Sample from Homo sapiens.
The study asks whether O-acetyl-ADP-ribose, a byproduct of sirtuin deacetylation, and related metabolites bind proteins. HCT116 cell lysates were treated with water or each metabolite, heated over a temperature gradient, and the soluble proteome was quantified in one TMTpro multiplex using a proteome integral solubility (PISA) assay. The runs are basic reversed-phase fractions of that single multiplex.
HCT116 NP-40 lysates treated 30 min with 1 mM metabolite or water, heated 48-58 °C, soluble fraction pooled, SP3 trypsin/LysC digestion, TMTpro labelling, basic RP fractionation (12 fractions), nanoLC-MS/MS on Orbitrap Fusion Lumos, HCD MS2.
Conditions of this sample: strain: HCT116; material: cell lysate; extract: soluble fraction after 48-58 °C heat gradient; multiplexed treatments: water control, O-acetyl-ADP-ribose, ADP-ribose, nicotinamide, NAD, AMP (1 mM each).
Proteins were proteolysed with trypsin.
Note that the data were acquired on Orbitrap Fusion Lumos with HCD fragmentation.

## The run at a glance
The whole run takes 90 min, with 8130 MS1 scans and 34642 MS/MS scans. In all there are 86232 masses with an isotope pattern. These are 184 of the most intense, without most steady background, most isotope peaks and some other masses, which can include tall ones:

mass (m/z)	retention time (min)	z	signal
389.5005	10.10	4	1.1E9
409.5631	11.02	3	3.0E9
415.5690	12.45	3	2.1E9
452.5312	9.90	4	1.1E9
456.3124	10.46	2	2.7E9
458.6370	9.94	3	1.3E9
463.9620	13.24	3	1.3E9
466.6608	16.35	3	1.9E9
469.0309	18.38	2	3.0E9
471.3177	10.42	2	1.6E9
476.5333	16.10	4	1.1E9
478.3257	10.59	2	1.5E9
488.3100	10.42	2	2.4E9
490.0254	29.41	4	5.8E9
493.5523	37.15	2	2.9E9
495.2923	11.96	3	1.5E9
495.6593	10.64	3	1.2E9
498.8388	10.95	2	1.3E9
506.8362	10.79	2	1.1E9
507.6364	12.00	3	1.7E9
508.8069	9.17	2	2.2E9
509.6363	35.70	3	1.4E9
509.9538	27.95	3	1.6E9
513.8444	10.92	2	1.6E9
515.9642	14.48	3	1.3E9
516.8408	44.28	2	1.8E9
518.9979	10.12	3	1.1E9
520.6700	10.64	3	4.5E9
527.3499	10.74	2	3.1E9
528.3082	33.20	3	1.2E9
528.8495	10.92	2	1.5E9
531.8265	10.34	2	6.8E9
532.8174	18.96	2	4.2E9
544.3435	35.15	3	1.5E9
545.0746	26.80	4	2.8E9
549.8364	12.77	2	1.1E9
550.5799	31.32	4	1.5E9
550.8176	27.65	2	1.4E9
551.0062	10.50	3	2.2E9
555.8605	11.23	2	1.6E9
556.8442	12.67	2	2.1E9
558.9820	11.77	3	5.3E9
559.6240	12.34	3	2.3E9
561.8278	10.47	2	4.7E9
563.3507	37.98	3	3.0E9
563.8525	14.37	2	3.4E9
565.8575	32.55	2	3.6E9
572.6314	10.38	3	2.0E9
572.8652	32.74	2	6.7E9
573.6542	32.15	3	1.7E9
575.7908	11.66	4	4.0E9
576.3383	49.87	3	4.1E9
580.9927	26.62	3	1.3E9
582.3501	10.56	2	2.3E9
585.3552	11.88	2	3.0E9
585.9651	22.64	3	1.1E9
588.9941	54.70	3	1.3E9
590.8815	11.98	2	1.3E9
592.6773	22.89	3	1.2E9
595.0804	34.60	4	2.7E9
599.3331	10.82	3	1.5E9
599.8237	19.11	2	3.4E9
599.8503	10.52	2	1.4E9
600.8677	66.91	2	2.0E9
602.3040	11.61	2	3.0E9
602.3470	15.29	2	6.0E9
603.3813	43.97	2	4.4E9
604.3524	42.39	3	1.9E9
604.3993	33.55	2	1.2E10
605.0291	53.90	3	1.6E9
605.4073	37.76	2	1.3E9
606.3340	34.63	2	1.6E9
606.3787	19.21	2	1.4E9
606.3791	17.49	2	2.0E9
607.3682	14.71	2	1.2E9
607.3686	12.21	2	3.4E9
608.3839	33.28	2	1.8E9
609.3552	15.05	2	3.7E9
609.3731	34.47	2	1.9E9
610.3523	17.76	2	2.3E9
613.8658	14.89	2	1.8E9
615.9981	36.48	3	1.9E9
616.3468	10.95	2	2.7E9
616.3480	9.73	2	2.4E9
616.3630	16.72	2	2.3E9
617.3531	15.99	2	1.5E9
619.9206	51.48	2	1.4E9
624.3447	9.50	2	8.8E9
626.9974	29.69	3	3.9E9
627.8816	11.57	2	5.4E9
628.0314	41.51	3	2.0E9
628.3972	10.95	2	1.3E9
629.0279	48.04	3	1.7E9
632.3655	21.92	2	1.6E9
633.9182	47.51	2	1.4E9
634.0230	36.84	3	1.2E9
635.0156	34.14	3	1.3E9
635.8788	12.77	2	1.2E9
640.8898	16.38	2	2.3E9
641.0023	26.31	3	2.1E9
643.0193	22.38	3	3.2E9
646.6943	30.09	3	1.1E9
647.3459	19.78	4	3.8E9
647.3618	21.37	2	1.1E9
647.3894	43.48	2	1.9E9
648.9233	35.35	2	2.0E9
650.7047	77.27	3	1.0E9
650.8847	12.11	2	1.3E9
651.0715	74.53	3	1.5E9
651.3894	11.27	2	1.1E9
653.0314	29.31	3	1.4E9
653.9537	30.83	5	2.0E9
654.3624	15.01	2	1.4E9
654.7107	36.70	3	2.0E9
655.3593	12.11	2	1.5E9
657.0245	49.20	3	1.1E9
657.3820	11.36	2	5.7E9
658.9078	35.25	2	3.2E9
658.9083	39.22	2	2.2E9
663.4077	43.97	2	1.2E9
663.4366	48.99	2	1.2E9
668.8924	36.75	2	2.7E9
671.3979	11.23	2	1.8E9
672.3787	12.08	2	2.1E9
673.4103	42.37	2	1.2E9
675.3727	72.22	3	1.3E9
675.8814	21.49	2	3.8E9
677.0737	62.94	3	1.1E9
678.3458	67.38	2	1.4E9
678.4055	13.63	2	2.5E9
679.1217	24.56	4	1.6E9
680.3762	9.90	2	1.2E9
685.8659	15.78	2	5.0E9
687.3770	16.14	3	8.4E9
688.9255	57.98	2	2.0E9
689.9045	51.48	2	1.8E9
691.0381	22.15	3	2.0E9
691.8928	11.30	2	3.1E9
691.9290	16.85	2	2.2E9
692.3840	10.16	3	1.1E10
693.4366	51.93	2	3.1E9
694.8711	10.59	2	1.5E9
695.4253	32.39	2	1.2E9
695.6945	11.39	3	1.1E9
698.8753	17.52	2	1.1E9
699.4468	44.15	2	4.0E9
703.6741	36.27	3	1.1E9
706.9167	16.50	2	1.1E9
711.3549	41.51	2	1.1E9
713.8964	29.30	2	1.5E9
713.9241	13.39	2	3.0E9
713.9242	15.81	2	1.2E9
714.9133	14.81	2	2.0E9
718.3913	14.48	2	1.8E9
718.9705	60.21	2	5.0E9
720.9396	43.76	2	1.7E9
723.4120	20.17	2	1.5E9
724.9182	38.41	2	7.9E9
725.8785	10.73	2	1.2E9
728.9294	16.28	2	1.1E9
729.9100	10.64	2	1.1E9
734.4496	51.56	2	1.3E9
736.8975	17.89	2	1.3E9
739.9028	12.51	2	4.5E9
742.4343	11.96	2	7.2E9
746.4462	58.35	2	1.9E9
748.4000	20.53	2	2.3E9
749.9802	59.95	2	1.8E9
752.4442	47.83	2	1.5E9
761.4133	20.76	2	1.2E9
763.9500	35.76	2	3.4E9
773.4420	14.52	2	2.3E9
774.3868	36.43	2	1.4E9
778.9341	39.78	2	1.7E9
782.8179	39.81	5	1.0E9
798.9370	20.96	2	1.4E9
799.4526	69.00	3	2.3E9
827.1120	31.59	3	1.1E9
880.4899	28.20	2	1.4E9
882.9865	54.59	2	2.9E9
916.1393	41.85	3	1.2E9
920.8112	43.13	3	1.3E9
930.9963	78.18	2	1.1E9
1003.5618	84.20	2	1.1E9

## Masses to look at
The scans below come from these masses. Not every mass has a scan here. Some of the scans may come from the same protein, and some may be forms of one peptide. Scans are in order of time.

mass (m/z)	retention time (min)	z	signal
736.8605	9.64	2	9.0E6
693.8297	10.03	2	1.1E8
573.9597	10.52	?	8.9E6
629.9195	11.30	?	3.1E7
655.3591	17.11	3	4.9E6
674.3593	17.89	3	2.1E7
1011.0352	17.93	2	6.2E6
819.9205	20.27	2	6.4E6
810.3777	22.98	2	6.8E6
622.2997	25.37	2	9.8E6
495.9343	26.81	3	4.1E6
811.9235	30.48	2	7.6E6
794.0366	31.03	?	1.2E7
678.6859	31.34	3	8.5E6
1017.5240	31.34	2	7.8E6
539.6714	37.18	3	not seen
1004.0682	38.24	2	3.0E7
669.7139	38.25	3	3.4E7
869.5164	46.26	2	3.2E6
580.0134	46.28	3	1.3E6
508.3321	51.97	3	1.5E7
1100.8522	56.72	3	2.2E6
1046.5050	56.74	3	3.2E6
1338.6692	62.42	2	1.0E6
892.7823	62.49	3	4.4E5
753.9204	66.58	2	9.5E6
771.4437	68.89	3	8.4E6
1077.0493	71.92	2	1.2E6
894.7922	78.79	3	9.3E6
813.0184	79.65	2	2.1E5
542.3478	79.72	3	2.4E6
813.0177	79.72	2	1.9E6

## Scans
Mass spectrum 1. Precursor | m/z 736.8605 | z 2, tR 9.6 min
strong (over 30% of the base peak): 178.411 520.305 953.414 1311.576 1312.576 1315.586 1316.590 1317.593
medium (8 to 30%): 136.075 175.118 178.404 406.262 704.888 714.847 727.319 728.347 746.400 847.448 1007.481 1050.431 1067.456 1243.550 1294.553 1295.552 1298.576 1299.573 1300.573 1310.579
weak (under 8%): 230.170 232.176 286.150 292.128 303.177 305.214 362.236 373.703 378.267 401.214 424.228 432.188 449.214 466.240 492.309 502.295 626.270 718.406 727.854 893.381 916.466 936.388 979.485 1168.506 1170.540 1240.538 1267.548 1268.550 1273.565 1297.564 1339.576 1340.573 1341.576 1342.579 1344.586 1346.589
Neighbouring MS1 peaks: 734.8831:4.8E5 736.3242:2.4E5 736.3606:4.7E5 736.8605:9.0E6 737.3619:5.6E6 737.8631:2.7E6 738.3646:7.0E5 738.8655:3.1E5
Putative IDs:
1. [TMTpro]-TNPETC[Carbamidomethyl]YQR	99%
Fragment matches:
Imm-Y: 136.075
y1: 175.118
y2-17: 286.150
y2: 303.177
tag ion: 305.214
a1: 378.267
b1: 406.262
y3-17: 449.214
y3: 466.240
a2: 492.309
b2-18: 502.295
b2: 520.305
y4: 626.270
a4: 718.406
y5: 727.319
prec-18^2: 727.854
prec-17^2: 728.347
b4: 746.400
b5: 847.448
y7-17: 936.388
y7: 953.414
a6: 979.485
b6: 1007.481
y8-17: 1050.431
y8: 1067.456
b7: 1170.540

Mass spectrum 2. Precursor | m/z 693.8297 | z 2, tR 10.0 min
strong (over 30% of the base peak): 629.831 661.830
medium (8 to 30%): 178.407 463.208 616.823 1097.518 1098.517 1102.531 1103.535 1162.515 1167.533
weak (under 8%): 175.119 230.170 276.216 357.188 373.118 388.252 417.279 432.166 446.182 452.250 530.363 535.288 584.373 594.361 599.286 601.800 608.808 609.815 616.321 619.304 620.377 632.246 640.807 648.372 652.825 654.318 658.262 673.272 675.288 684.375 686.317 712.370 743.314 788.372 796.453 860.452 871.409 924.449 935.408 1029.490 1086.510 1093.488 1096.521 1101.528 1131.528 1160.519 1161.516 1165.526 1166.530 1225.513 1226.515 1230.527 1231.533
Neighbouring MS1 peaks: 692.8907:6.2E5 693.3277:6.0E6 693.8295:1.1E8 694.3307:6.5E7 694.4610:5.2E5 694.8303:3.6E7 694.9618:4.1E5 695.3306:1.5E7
Putative IDs:
1. [TMTpro]-M[Oxidation]M[Oxidation]IPDC[Carbamidomethyl]QR	90%
Fragment matches:
y1: 175.119
y3-17: 446.182
b1: 452.250
y3: 463.208
b2-64: 535.288
b2: 599.286
b3-64: 648.372
y5-17: 658.262
prec-64^2: 661.830
y5: 675.288
a3: 684.375
b3: 712.370
y6: 788.372
b5-64: 860.452
y7-64: 871.409
b5: 924.449
y7: 935.408

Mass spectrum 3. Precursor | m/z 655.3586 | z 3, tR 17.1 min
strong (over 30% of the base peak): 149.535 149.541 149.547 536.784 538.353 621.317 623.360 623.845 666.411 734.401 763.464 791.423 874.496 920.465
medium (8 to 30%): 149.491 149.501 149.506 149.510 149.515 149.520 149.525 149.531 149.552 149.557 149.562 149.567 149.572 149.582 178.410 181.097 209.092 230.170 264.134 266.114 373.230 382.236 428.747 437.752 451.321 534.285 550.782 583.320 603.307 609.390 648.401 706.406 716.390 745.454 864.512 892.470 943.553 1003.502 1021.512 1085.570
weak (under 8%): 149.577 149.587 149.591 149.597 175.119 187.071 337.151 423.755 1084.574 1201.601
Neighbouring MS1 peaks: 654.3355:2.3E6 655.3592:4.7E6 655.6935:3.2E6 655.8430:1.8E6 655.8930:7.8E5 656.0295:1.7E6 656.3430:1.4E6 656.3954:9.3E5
Putative IDs:
1. [TMTpro]-GGDSIGETPT[Dehydrated]PGASK[TMTpro]	55%
2. [TMTpro]-GGDSIGET[Dehydrated]PTPGASK[TMTpro]	20%
Same sequence; the site is what is uncertain.
Fragment matches under the best match:
y5-18^2: 373.230
y5^2: 382.236
y6^2: 423.755
y1: 451.321
b3: 534.285
y2: 538.353
b4-18: 603.307
y3: 609.390
b4: 621.317
y4-18: 648.401
y4: 666.411
a5: 706.406
b5-18: 716.390
b5: 734.401
y5-18: 745.454
y5: 763.464
b6: 791.423
a7: 892.470
b7: 920.465
y7: 943.553
b8-18: 1003.502
b8: 1021.512
b10: 1201.601

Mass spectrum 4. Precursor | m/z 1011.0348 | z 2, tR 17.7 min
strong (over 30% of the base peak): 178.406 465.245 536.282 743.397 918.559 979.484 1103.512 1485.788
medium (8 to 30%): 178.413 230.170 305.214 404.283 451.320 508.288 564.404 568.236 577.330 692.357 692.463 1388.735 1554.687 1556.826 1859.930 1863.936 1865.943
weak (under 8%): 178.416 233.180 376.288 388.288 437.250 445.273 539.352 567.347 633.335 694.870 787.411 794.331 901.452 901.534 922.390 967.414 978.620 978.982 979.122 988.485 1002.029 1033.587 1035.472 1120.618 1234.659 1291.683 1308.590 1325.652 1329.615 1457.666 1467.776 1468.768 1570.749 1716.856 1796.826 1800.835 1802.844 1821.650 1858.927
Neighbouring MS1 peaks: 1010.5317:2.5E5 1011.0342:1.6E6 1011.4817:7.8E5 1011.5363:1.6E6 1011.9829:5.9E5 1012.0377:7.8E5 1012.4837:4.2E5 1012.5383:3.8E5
Putative IDs:
1. [TMTpro]-C[Carbamidomethyl]APPGNSDPEQLK[TMTpro]	99%
Fragment matches:
tag ion: 305.214
a1: 437.250
y1: 451.320
b1: 465.245
a2: 508.288
b2: 536.282
y2: 564.404
internal-PPGNSD: 568.236
b3: 633.335
y3: 692.463
y10^2: 694.870
y11^2: 743.397
b5: 787.411
b6: 901.452
y5-17: 901.534
y5: 918.559
b7: 988.485
prec-18^2: 1002.029
y6: 1033.587
b8: 1103.512
y7: 1120.618
y8: 1234.659
y9: 1291.683
b10: 1329.615
y10: 1388.735
b11: 1457.666
y11-18: 1467.776
y11-17: 1468.768
y11: 1485.788
y12: 1556.826
b12: 1570.749

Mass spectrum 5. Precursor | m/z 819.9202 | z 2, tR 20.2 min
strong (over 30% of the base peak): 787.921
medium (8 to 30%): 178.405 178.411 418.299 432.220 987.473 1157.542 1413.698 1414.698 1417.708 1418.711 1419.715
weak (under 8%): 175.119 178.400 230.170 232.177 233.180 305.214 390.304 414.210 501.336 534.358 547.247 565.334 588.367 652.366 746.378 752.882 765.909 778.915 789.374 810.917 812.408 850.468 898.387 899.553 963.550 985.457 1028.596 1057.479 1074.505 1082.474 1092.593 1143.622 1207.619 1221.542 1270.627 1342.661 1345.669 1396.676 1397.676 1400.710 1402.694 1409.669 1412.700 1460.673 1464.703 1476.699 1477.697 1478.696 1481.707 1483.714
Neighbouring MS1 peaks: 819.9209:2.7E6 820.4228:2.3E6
Putative IDs:
1. [TMTpro]-LM[Oxidation]SPTLEDQER	99%
Fragment matches:
y1: 175.119
tag ion: 305.214
a1: 390.304
y3-18: 414.210
b1: 418.299
y3: 432.220
b2-64: 501.336
y4: 547.247
b2: 565.334
b3-64: 588.367
b3: 652.366
prec-64^2: 787.921
y6: 789.374
prec-18^2: 810.917
b5: 850.468
b6-64: 899.553
b6: 963.550
y8: 987.473
b7-64: 1028.596
y9-17: 1057.479
y9: 1074.505
b7: 1092.593
b8-64: 1143.622
y10-64: 1157.542
b8: 1207.619
y10: 1221.542

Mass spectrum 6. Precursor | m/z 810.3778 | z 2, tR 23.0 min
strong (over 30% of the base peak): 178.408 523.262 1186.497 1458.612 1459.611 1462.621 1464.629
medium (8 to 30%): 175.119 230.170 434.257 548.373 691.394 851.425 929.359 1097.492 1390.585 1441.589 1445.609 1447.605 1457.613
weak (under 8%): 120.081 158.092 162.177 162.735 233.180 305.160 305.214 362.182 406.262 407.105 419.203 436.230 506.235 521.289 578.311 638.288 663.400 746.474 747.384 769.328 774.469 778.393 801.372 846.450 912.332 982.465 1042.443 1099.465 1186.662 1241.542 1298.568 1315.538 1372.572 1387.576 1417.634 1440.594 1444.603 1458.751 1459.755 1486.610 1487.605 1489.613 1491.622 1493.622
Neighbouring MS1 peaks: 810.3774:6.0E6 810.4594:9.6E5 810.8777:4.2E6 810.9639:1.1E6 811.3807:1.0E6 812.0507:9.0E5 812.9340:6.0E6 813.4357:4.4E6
Putative IDs:
1. [TMTpro]-ESGIC[Carbamidomethyl]MDSGGFR	99%
Fragment matches:
Imm-F: 120.081
y1-17: 158.092
y1: 175.119
y2-17: 305.160
tag ion: 305.214
y3-17: 362.182
a1: 406.262
internal-C[Carbamidomethyl]MD: 407.105
y4-17: 419.203
b1: 434.257
y4: 436.230
y5-17: 506.235
b2: 521.289
y5: 523.262
b3: 578.311
y6: 638.288
a4: 663.400
b4: 691.394
y7: 769.328
prec-18^2: 801.372
b5: 851.425
y8-17: 912.332
y8: 929.359
b6: 982.465
y9: 1042.443
b7: 1097.492
y10: 1099.465
y11: 1186.497
b9: 1241.542
b10: 1298.568

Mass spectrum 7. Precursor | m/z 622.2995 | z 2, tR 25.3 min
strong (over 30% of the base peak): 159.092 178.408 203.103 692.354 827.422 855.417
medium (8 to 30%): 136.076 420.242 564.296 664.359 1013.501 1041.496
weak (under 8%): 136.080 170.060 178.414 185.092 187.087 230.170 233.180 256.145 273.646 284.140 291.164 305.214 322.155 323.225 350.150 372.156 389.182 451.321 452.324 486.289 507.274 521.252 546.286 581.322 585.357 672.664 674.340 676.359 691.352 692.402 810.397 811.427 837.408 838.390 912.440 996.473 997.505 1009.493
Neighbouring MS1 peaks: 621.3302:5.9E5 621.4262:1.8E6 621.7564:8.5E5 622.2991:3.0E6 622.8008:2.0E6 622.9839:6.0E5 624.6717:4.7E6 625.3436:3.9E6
Putative IDs:
1. [TMTpro]-DSGQYWPS	99%
Fragment matches:
Imm-Y: 136.076
Imm-W: 159.092
y2-18: 185.092
y2: 203.103
internal-WP-28: 256.145
internal-WP: 284.140
tag ion: 305.214
internal-YW-28: 322.155
internal-YW: 350.150
y3: 389.182
b1: 420.242
b2: 507.274
b3-18: 546.286
b3: 564.296
a4: 664.359
b4-18: 674.340
b4: 692.354
a5: 827.422
b5-18: 837.408
b5-17: 838.390
b5: 855.417
a6: 1013.501
b6: 1041.496

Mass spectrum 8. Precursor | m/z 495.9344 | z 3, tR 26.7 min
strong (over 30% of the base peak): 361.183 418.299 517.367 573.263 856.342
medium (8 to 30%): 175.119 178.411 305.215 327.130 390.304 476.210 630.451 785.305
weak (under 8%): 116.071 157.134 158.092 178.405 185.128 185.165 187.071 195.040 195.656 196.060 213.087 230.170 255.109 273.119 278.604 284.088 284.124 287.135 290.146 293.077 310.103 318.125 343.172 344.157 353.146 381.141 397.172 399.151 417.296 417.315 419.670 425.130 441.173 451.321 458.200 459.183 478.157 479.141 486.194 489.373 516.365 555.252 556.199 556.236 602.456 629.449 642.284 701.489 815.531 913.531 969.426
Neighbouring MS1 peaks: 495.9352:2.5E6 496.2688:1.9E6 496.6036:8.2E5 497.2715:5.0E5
Putative IDs:
1. [TMTpro]-IVLAN[Ammonia-loss]DPDADR	60%
Fragment matches:
internal-LA-28: 157.134
y1-17: 158.092
y1: 175.119
internal-LA: 185.128
internal-DA: 187.071
internal-DP: 213.087
y2-17: 273.119
internal-AN[Ammonia-loss]D: 284.088
internal-PDA: 284.124
y5^2: 287.135
y2: 290.146
tag ion: 305.215
internal-N[Ammonia-loss]DP: 310.103
y3-18: 343.172
y3-17: 344.157
y3: 361.183
internal-AN[Ammonia-loss]DP: 381.141
a1: 390.304
internal-LAN[Ammonia-loss]D: 397.172
internal-DPDA: 399.151
b1: 418.299
y8-18^2: 419.670
internal-N[Ammonia-loss]DPD: 425.130
y4-18: 458.200
y4-17: 459.183
y4: 476.210
a2: 489.373
b2: 517.367
y5-18: 555.252
y5-17: 556.236
y5: 573.263
a3: 602.456
b3: 630.451
b4: 701.489
y7: 785.305
y8: 856.342
b6: 913.531
y9: 969.426

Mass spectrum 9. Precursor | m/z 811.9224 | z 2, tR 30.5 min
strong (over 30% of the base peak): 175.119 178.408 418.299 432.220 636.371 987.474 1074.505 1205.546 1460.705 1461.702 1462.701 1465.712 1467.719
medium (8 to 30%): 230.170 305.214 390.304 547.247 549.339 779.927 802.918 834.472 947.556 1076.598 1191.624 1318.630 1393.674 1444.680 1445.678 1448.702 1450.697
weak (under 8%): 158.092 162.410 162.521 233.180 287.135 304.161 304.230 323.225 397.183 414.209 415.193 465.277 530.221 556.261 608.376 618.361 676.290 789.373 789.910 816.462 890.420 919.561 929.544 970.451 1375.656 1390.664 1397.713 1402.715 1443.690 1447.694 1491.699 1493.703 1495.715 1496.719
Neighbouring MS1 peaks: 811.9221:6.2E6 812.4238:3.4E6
Relative to scan 5, this peptide measures about 16.00 Da lighter. The peaks in common include scan 5's b1, y1, y3, y4, y6, y8 and y9. Moved by the same mass: that scan's b2 to 549.339, b3 to 636.371, b5 to 834.472, b6 to 947.556, b7 to 1076.598.
Putative IDs:
1. [TMTpro]-LMSPTLEDQER	99%
Fragment matches:
y1-17: 158.092
y1: 175.119
y2-17: 287.135
y2: 304.161
tag ion: 305.214
a1: 390.304
y3-18: 414.209
y3-17: 415.193
b1: 418.299
y3: 432.220
y4-17: 530.221
y4: 547.247
b2: 549.339
internal-PTLED: 556.261
a3: 608.376
b3-18: 618.361
b3: 636.371
y5: 676.290
y6: 789.373
prec-18^2: 802.918
b5-18: 816.462
b5: 834.472
y7: 890.420
a6: 919.561
b6-18: 929.544
b6: 947.556
y8-17: 970.451
y8: 987.474
y9: 1074.505
b7: 1076.598
b8: 1191.624
y10: 1205.546

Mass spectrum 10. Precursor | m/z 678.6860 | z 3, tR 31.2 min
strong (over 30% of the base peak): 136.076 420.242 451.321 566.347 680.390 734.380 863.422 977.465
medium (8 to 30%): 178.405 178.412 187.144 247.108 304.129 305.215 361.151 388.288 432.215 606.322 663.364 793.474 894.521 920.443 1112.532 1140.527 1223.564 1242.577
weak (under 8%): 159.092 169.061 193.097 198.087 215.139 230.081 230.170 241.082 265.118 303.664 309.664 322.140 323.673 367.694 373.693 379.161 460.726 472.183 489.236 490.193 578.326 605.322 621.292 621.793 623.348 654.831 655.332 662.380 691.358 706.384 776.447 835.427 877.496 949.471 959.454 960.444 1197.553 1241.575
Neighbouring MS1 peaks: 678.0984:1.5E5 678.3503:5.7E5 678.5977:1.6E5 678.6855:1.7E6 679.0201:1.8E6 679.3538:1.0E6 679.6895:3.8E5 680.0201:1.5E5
Putative IDs:
1. [TMTpro]-DWQEGGYTINDK[TMTpro]	99%
Fragment matches:
Imm-Y: 136.076
Imm-W: 159.092
internal-TI-28: 187.144
internal-TI: 215.139
internal-YT-18: 247.108
internal-YT: 265.118
internal-GYT-18: 304.129
tag ion: 305.215
internal-GYT: 322.140
internal-GGYT: 379.161
b1: 420.242
y1: 451.321
y2: 566.347
a2: 578.326
b2: 606.322
y3-18: 662.380
y3-17: 663.364
y3: 680.390
a3: 706.384
b3: 734.380
y4-17: 776.447
y4: 793.474
a4: 835.427
b4: 863.422
y5-17: 877.496
y5: 894.521
b5: 920.443
a6: 949.471
b6-18: 959.454
b6-17: 960.444
b6: 977.465
a7: 1112.532
b7: 1140.527
b8-18: 1223.564
b8: 1241.575
b8 iso1: 1242.577

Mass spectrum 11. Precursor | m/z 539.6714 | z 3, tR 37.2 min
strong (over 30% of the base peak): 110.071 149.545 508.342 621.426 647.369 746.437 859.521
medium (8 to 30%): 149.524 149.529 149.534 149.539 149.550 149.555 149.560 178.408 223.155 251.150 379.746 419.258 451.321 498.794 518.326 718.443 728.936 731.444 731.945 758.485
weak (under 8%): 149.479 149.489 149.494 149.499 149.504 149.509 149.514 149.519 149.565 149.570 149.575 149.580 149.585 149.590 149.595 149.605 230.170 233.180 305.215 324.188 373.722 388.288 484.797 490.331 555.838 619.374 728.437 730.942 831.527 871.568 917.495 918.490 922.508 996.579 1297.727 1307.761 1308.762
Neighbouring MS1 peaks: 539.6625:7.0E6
Putative IDs:
1. [TMTpro]-NVEVLHLGK[TMTpro]	99%
Fragment matches:
Imm-H: 110.071
internal-LH-28: 223.155
internal-LH: 251.150
tag ion: 305.215
y4^2: 379.746
b1: 419.258
y1: 451.321
a2: 490.331
b6^2: 498.794
y2: 508.342
b2: 518.326
a3: 619.374
y3: 621.426
b3: 647.369
a4: 718.443
b4: 746.437
y4: 758.485
a5: 831.527
b5: 859.521
y5: 871.568
b6: 996.579

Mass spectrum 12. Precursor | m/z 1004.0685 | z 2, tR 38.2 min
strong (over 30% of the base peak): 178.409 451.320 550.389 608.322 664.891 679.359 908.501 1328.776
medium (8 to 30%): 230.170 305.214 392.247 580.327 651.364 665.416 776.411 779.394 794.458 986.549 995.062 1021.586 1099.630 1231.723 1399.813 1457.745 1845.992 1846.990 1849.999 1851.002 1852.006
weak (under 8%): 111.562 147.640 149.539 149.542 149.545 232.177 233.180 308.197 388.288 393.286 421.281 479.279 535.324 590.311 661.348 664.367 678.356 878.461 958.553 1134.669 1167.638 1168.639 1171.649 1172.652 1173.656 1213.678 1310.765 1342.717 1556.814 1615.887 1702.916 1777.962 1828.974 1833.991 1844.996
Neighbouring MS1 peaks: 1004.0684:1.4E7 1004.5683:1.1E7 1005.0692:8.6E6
Putative IDs:
1. [TMTpro]-SSEAPPLINEDVK[TMTpro]	99%
Fragment matches:
tag ion: 305.214
internal-PPL: 308.197
b1: 392.247
internal-PPLI: 421.281
y1: 451.320
b2: 479.279
internal-PPLIN: 535.324
y2: 550.389
a3: 580.327
b3-18: 590.311
b3: 608.322
a4: 651.364
b4-18: 661.348
internal-PPLINE: 664.367
y9^2: 664.891
y3: 665.416
b4: 679.359
b5: 776.411
y4: 794.458
y5: 908.501
a7: 958.553
b7: 986.549
prec-18^2: 995.062
y6: 1021.586
b8: 1099.630
y7: 1134.669
b9: 1213.678
y8: 1231.723
y9-18: 1310.765
y9: 1328.776
b10: 1342.717
y10: 1399.813
b11: 1457.745
b12: 1556.814
y12: 1615.887

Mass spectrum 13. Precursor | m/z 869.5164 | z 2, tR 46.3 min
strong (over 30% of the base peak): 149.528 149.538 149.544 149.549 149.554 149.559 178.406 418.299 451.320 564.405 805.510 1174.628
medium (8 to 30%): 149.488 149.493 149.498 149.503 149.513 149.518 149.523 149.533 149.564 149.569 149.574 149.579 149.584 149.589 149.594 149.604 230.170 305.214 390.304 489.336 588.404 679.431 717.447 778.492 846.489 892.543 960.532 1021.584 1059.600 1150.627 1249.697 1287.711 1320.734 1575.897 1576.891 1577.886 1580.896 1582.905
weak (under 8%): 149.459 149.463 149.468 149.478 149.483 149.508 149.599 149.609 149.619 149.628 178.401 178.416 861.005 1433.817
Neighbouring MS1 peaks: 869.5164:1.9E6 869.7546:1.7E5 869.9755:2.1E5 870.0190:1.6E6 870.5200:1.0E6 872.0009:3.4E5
Putative IDs:
1. [TMTpro]-IAVEENVDLK[TMTpro]	99%
Fragment matches:
tag ion: 305.214
a1: 390.304
b1: 418.299
y1: 451.320
b2: 489.336
y2: 564.405
b3: 588.404
y3: 679.431
b4: 717.447
y4: 778.492
b5: 846.489
prec-17^2: 861.005
y5: 892.543
b6: 960.532
y6: 1021.584
b7: 1059.600
y7: 1150.627
b8: 1174.628
y8: 1249.697
b9: 1287.711
y9: 1320.734

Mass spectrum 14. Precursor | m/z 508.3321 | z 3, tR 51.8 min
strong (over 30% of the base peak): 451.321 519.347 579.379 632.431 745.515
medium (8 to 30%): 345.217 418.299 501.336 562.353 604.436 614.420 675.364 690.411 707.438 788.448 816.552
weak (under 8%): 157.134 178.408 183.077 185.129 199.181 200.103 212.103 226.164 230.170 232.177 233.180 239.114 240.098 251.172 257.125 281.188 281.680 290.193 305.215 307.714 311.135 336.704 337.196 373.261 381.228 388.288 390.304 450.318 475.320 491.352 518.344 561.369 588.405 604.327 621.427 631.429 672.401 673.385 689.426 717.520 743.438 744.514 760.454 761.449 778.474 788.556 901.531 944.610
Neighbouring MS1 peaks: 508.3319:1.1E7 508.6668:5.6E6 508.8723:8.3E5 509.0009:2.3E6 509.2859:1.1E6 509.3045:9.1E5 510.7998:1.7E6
Putative IDs:
1. [TMTpro]-LTLLAQQK[TMTpro]	99%
Fragment matches:
internal-LA-28: 157.134
internal-LA: 185.129
internal-AQ: 200.103
y1^2: 226.164
internal-QQ: 257.125
y2-17^2: 281.680
y2^2: 290.193
tag ion: 305.215
y4-17^2: 381.228
a1: 390.304
b1: 418.299
y1: 451.321
a2: 491.352
b2-18: 501.336
b2: 519.347
y2-18: 561.369
y2-17: 562.353
y2: 579.379
a3: 604.436
b3-18: 614.420
b3: 632.431
y3-18: 689.426
y3-17: 690.411
y3: 707.438
a4: 717.520
b4: 745.515
y4-17: 761.449
y4: 778.474
a5: 788.556
b5: 816.552
b6: 944.610

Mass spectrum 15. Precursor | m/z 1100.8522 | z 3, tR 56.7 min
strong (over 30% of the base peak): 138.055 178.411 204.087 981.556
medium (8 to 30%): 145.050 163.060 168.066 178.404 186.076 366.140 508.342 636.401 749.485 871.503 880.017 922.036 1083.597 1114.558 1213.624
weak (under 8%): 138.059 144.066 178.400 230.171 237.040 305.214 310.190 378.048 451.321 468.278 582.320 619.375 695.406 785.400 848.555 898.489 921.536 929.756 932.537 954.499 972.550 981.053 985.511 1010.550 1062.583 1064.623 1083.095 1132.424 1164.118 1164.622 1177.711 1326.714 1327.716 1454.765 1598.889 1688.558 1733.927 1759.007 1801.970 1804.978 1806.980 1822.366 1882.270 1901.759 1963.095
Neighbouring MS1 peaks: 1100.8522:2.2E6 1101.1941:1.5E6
Putative IDs:
1. [TMTpro]-YN[Glycan:HexNAc2Hex7]LSEVLQGK[TMTpro] at M+1	90%
Fragment matches:
oxonium HexNAc fragment: 138.055
oxonium HexNAc fragment: 144.066
oxonium HexNAc-2H2O: 168.066
oxonium HexNAc-H2O: 186.076
oxonium HexNAc: 204.087
tag ion: 305.214
y3-17^2: 310.190
oxonium HexHexNAc: 366.140
y1: 451.321
b1: 468.278
y2: 508.342
b2: 582.320
y3-17: 619.375
y3: 636.401
b3: 695.406
y4: 749.485
y5: 848.555
Y0^2: 880.017
Y1^2: 981.556
b6: 1010.550
y7: 1064.623
Y2^2: 1083.095
Y2^2 iso1: 1083.597
Y3^2: 1164.118
Y3^2 iso1: 1164.622
y8: 1177.711

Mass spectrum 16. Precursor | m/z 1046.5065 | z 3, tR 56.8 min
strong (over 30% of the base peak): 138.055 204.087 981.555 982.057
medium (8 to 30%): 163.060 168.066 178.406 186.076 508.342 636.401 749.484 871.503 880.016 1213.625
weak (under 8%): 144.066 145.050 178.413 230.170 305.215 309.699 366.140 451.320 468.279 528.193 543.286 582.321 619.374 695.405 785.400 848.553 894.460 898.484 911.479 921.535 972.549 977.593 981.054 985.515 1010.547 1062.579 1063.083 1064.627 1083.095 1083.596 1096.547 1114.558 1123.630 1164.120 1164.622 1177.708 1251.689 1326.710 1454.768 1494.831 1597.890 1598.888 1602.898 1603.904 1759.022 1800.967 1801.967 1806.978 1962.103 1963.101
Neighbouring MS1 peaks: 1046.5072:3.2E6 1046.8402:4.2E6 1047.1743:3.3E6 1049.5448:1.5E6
Putative IDs:
1. [TMTpro]-YN[Glycan:HexNAc2Hex6]LSEVLQGK[TMTpro]	90%
Fragment matches:
oxonium HexNAc fragment: 138.055
oxonium HexNAc fragment: 144.066
oxonium HexNAc-2H2O: 168.066
oxonium HexNAc-H2O: 186.076
oxonium HexNAc: 204.087
tag ion: 305.215
oxonium HexHexNAc: 366.140
y1: 451.320
b1: 468.279
y2: 508.342
oxonium Hex2HexNAc: 528.193
b2: 582.321
y3-17: 619.374
y3: 636.401
b3: 695.405
y4: 749.484
y5: 848.553
Y0^2: 880.016
b5-17: 894.460
b5: 911.479
y6: 977.593
Y1^2: 981.555
Y1^2 iso1: 982.057
b6: 1010.547
y7: 1064.627
Y2^2: 1083.095
Y2^2 iso1: 1083.596
b7: 1123.630
Y3^2: 1164.120
Y3^2 iso1: 1164.622
y8: 1177.708
b8: 1251.689
Y0: 1759.022
Y1: 1962.103
Y1 iso1: 1963.101

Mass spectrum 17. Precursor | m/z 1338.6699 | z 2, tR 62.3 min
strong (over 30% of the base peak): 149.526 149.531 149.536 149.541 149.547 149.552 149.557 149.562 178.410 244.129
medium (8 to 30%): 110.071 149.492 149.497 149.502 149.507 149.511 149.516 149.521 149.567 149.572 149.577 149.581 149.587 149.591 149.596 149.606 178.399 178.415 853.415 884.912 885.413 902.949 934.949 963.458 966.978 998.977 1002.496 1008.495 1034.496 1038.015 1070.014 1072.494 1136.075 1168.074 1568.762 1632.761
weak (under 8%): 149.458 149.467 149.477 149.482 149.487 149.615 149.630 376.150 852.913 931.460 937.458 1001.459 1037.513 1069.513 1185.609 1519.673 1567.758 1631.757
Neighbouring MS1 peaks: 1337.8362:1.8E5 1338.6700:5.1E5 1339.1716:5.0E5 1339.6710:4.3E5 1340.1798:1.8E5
Putative IDs:
1. [TMTpro]-M[Oxidation]GYAEEAPYDAIHVGAAAPVVPQ	60%
Fragment matches:
Imm-H: 110.071
y2: 244.129
b13^2: 884.912
b13^2 iso1: 885.413
b6-64: 937.458
b6: 1001.459
b7-64: 1008.495
b18^2: 1069.513
b18^2 iso1: 1070.014
b7: 1072.494
b12-64: 1567.758
b12-64 iso1: 1568.762
b12: 1631.757
b12 iso1: 1632.761

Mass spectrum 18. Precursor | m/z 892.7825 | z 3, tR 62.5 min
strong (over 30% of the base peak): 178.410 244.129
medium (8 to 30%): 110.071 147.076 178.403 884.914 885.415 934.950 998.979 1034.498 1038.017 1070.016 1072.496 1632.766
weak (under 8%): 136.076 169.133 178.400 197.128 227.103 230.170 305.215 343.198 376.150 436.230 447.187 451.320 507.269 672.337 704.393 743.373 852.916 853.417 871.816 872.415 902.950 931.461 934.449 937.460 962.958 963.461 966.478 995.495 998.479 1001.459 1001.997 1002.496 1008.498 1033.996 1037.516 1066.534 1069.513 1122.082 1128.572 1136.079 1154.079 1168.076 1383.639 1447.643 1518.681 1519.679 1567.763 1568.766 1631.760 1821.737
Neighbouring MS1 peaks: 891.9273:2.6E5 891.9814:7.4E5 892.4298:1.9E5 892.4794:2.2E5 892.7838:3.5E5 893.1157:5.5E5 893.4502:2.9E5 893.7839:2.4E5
Putative IDs:
1. [TMTpro]-M[Oxidation]GYAEEAPYDAIHVGAAAPVVPQ	99%
Fragment matches:
Imm-H: 110.071
Imm-Y: 136.076
y1: 147.076
internal-PV-28: 169.133
internal-PV: 197.128
y2-17: 227.103
y2: 244.129
tag ion: 305.215
y3: 343.198
internal-PYD: 376.150
internal-APYD: 447.187
b3: 672.337
b4: 743.373
b5: 872.415
b13^2: 884.914
b13^2 iso1: 885.415
b14^2: 934.449
b14^2 iso1: 934.950
b6-64: 937.460
b15^2: 962.958
b15^2 iso1: 963.461
b16^2: 998.479
b16^2 iso1: 998.979
b6: 1001.459
b7-64: 1008.498
b17^2: 1033.996
b18^2: 1069.513
b18^2 iso1: 1070.016
b7: 1072.496
b10-64: 1383.639
b10: 1447.643
b11: 1518.681
b11 iso1: 1519.679
b12-64: 1567.763
b12-64 iso1: 1568.766
b12: 1631.760
b12 iso1: 1632.766

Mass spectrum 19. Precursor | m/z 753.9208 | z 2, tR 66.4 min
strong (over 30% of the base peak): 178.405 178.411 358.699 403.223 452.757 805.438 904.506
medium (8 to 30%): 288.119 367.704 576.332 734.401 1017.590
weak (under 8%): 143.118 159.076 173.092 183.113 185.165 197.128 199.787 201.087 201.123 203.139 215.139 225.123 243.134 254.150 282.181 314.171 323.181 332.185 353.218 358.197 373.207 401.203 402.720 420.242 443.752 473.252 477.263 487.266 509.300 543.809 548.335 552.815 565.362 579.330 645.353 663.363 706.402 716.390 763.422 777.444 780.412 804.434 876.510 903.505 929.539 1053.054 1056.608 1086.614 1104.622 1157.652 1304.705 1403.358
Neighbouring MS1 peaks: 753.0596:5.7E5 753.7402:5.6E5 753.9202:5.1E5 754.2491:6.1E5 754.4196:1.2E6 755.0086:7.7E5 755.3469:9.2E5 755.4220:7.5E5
Putative IDs:
1. [TMTpro]-DGVSAAVISAELA	99%
Fragment matches:
internal-SA: 159.076
internal-AE-28: 173.092
internal-IS-18: 183.113
internal-AE: 201.087
internal-IS: 201.123
y2: 203.139
internal-EL-28: 215.139
internal-EL-18: 225.123
internal-EL: 243.134
internal-SAE: 288.119
y3-18: 314.171
y3: 332.185
internal-ISAE: 401.203
y4: 403.223
b1: 420.242
b2: 477.263
a3: 548.335
b3: 576.332
b4-18: 645.353
b4: 663.363
a5: 706.402
b5-18: 716.390
b5: 734.401
a6: 777.444
b6: 805.438
a7: 876.510
b7: 904.506
b8: 1017.590
b9-18: 1086.614
b9: 1104.622
b10-18: 1157.652
b11: 1304.705

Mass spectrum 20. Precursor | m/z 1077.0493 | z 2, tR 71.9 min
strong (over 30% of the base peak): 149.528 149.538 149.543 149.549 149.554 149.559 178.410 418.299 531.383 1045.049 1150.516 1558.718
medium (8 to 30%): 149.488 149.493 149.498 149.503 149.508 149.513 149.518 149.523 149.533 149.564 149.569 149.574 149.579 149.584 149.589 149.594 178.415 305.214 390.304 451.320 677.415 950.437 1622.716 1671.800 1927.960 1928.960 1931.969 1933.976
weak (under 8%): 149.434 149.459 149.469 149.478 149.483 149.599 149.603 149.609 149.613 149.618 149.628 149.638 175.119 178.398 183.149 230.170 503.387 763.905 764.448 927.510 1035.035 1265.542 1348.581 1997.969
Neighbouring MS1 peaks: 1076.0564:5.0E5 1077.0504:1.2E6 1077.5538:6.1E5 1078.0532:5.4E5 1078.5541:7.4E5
Putative IDs:
1. [TMTpro]-LIPLM[Oxidation]DAEYANYYTR	80%
Fragment matches:
y1: 175.119
tag ion: 305.214
a1: 390.304
b1: 418.299
a2: 503.387
b2: 531.383
y7: 950.437
prec-64^2: 1045.049
y9: 1150.516
y10: 1265.542
y11-64: 1348.581
y13-64: 1558.718
y13: 1622.716
y14-64: 1671.800

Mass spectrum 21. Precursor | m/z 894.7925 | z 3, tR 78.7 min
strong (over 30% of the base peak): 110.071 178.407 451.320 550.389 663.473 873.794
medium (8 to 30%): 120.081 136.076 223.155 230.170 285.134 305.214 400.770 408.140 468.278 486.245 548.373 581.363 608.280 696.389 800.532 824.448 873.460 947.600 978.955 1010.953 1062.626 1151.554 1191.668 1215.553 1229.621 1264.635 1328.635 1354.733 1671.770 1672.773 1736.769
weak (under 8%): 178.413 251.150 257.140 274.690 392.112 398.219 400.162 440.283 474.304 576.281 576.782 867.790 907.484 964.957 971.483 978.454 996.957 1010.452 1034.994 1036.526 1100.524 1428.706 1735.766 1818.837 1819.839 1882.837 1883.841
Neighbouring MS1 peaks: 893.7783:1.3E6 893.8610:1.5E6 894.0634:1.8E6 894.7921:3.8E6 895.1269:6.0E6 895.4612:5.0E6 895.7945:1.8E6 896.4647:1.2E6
Putative IDs:
1. [TMTpro]-YLDQM[Oxidation]EDLYEDFHIVK[TMTpro]	99%
Fragment matches:
Imm-H: 110.071
Imm-F: 120.081
Imm-Y: 136.076
internal-HI-28: 223.155
internal-HI: 251.150
internal-FH-28: 257.140
internal-FH: 285.134
tag ion: 305.214
internal-M[Oxidation]ED: 392.112
internal-FHI: 398.219
internal-DFH: 400.162
y4^2: 400.770
internal-YED: 408.140
a1: 440.283
y1: 451.320
b1: 468.278
y5^2: 474.304
y2: 550.389
b2: 581.363
y3: 663.473
b3: 696.389
y4: 800.532
b4: 824.448
prec-64^3: 873.460
b5-64: 907.484
y5: 947.600
b5: 971.483
b13^2: 1010.452
b13^2 iso1: 1010.953
b6-64: 1036.526
y6: 1062.626
b6: 1100.524
b7-64: 1151.554
y7: 1191.668
b7: 1215.553
b8-64: 1264.635
b8: 1328.635
y8: 1354.733
b11-64: 1671.770
b11-64 iso1: 1672.773
b11: 1735.766
b11 iso1: 1736.769
b12-64: 1818.837
b12-64 iso1: 1819.839
b12: 1882.837
b12 iso1: 1883.841

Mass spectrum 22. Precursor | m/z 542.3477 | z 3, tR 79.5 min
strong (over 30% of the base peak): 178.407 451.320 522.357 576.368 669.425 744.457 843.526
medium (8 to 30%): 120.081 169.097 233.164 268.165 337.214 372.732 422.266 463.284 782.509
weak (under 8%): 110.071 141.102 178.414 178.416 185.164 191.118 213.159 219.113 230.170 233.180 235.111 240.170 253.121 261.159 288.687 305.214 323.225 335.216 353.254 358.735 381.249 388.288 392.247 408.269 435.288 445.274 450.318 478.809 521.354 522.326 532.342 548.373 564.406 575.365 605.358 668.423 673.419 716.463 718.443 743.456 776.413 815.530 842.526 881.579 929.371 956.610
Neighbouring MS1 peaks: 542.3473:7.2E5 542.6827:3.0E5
Putative IDs:
1. [TMTpro]-SAIPAVIFAK[TMTpro]	99%
Fragment matches:
Imm-F: 120.081
internal-PA-28: 141.102
internal-PA: 169.097
internal-VI-28: 185.164
internal-FA-28: 191.118
internal-VI: 213.159
internal-FA: 219.113
internal-IF-28: 233.164
internal-IF: 261.159
internal-PAV: 268.165
tag ion: 305.214
y3^2: 335.216
internal-IPAV: 381.249
b1: 392.247
a2: 435.288
b2-18: 445.274
y1: 451.320
b2: 463.284
y2: 522.357
a3: 548.373
b3: 576.368
y3: 669.425
b4: 673.419
a5: 716.463
b5: 744.457
y4: 782.509
a6: 815.530
b6: 843.526
y5: 881.579
b7: 956.610

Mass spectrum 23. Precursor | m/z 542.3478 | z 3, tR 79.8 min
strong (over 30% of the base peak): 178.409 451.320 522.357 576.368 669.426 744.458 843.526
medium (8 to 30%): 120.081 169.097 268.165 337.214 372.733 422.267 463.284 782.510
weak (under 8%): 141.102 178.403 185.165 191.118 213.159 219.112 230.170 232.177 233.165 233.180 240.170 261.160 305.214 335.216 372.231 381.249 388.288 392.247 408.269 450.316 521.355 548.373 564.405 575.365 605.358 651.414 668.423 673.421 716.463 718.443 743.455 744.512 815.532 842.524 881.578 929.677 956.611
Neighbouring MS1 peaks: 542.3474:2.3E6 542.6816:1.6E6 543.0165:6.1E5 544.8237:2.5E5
Same precursor as scan 22 and at about the same time. Shared peaks include scan 22's b6, b7, y1, y2, y3, y3^2, y4 and y5.
Putative IDs:
1. [TMTpro]-SAIPAVIFAK[TMTpro]	99%
Fragment matches:
Imm-F: 120.081
internal-PA-28: 141.102
internal-PA: 169.097
internal-VI-28: 185.165
internal-FA-28: 191.118
internal-VI: 213.159
internal-FA: 219.112
internal-IF-28: 233.165
internal-IF: 261.160
internal-PAV: 268.165
tag ion: 305.214
y3^2: 335.216
internal-IPAV: 381.249
b1: 392.247
y1: 451.320
b2: 463.284
y2: 522.357
a3: 548.373
b3: 576.368
y3-18: 651.414
y3: 669.426
b4: 673.421
a5: 716.463
b5: 744.458
y4: 782.510
a6: 815.532
b6: 843.526
y5: 881.578
b7: 956.611

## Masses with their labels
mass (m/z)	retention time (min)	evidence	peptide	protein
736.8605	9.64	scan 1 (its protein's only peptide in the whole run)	[TMTpro]-TNPETC[Carbamidomethyl]YQR	TK2 (rests on one peptide)
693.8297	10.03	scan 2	[TMTpro]-M[Oxidation]M[Oxidation]IPDC[Carbamidomethyl]QR	TBCA
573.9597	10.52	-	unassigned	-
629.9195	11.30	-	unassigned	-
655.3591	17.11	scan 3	[TMTpro]-GGDSIGETPT[Dehydrated]PGASK[TMTpro] (uncertain)	SF3B1, if the peptide is right
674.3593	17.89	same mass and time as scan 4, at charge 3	[TMTpro]-C[Carbamidomethyl]APPGNSDPEQLK[TMTpro]	PGM2
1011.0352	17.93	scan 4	[TMTpro]-C[Carbamidomethyl]APPGNSDPEQLK[TMTpro]	PGM2
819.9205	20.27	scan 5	[TMTpro]-LM[Oxidation]SPTLEDQER	SF3B1
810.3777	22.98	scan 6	[TMTpro]-ESGIC[Carbamidomethyl]MDSGGFR	SCRN2
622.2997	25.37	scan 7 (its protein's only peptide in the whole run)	[TMTpro]-DSGQYWPS	WDFY1 (or a close relative) (rests on one peptide)
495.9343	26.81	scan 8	[TMTpro]-IVLAN[Ammonia-loss]DPDADR (uncertain)	PGM2, if the peptide is right
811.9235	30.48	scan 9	[TMTpro]-LMSPTLEDQER	SF3B1
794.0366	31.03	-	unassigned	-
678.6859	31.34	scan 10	[TMTpro]-DWQEGGYTINDK[TMTpro]	ACSL4
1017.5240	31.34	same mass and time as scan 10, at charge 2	[TMTpro]-DWQEGGYTINDK[TMTpro]	ACSL4
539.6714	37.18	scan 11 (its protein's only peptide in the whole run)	[TMTpro]-NVEVLHLGK[TMTpro]	PEX1 (rests on one peptide)
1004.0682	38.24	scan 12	[TMTpro]-SSEAPPLINEDVK[TMTpro]	RPN1
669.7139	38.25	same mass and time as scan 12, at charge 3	[TMTpro]-SSEAPPLINEDVK[TMTpro]	RPN1
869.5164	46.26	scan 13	[TMTpro]-IAVEENVDLK[TMTpro]	RPN1
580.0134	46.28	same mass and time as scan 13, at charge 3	[TMTpro]-IAVEENVDLK[TMTpro]	RPN1
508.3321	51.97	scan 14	[TMTpro]-LTLLAQQK[TMTpro]	ACSL4
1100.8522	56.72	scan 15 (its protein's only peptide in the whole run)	[TMTpro]-YN[Glycan:HexNAc2Hex7]LSEVLQGK[TMTpro] at M+1	ASPH (or a close relative) (rests on one peptide)
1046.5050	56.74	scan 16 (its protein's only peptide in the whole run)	[TMTpro]-YN[Glycan:HexNAc2Hex6]LSEVLQGK[TMTpro]	ASPH (or a close relative) (rests on one peptide)
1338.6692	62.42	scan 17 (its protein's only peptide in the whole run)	[TMTpro]-M[Oxidation]GYAEEAPYDAIHVGAAAPVVPQ (uncertain)	PCMT1, if the peptide is right (rests on one peptide)
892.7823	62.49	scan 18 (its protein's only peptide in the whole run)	[TMTpro]-M[Oxidation]GYAEEAPYDAIHVGAAAPVVPQ	PCMT1 (rests on one peptide)
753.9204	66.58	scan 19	[TMTpro]-DGVSAAVISAELA	PGM2
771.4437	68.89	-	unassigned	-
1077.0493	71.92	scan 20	[TMTpro]-LIPLM[Oxidation]DAEYANYYTR (uncertain)	SF3B1, if the peptide is right
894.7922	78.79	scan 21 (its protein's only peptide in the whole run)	[TMTpro]-YLDQM[Oxidation]EDLYEDFHIVK[TMTpro]	GET3 (rests on one peptide)
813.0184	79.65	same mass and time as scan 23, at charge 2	[TMTpro]-SAIPAVIFAK[TMTpro]	SCRN2
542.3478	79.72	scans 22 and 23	[TMTpro]-SAIPAVIFAK[TMTpro]	SCRN2
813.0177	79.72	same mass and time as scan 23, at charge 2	[TMTpro]-SAIPAVIFAK[TMTpro]	SCRN2

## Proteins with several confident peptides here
- Scans 4 and 19: 2 peptides of Phosphopentomutase (PGM2, Q96G03). These scans cover residues 439-451 and 573-585 of its 612 residues. Scan 8 may belong here too.
- Scans 6, 22 and 23: 2 peptides of Secernin-2 (SCRN2, Q96FV2). These scans cover residues 22-31 and 273-284 of its 425 residues.
- Scans 10 and 14: 2 peptides of Long-chain-fatty-acid--CoA ligase 4 (ACSL4, O60488). These scans cover residues 501-512 and 623-630 of its 711 residues.
- Scans 12 and 13: 2 peptides of Dolichyl-diphosphooligosaccharide--protein glycosyltransferase subunit 1 (RPN1, P04843). These scans cover residues 25-37 and 242-251 of its 607 residues.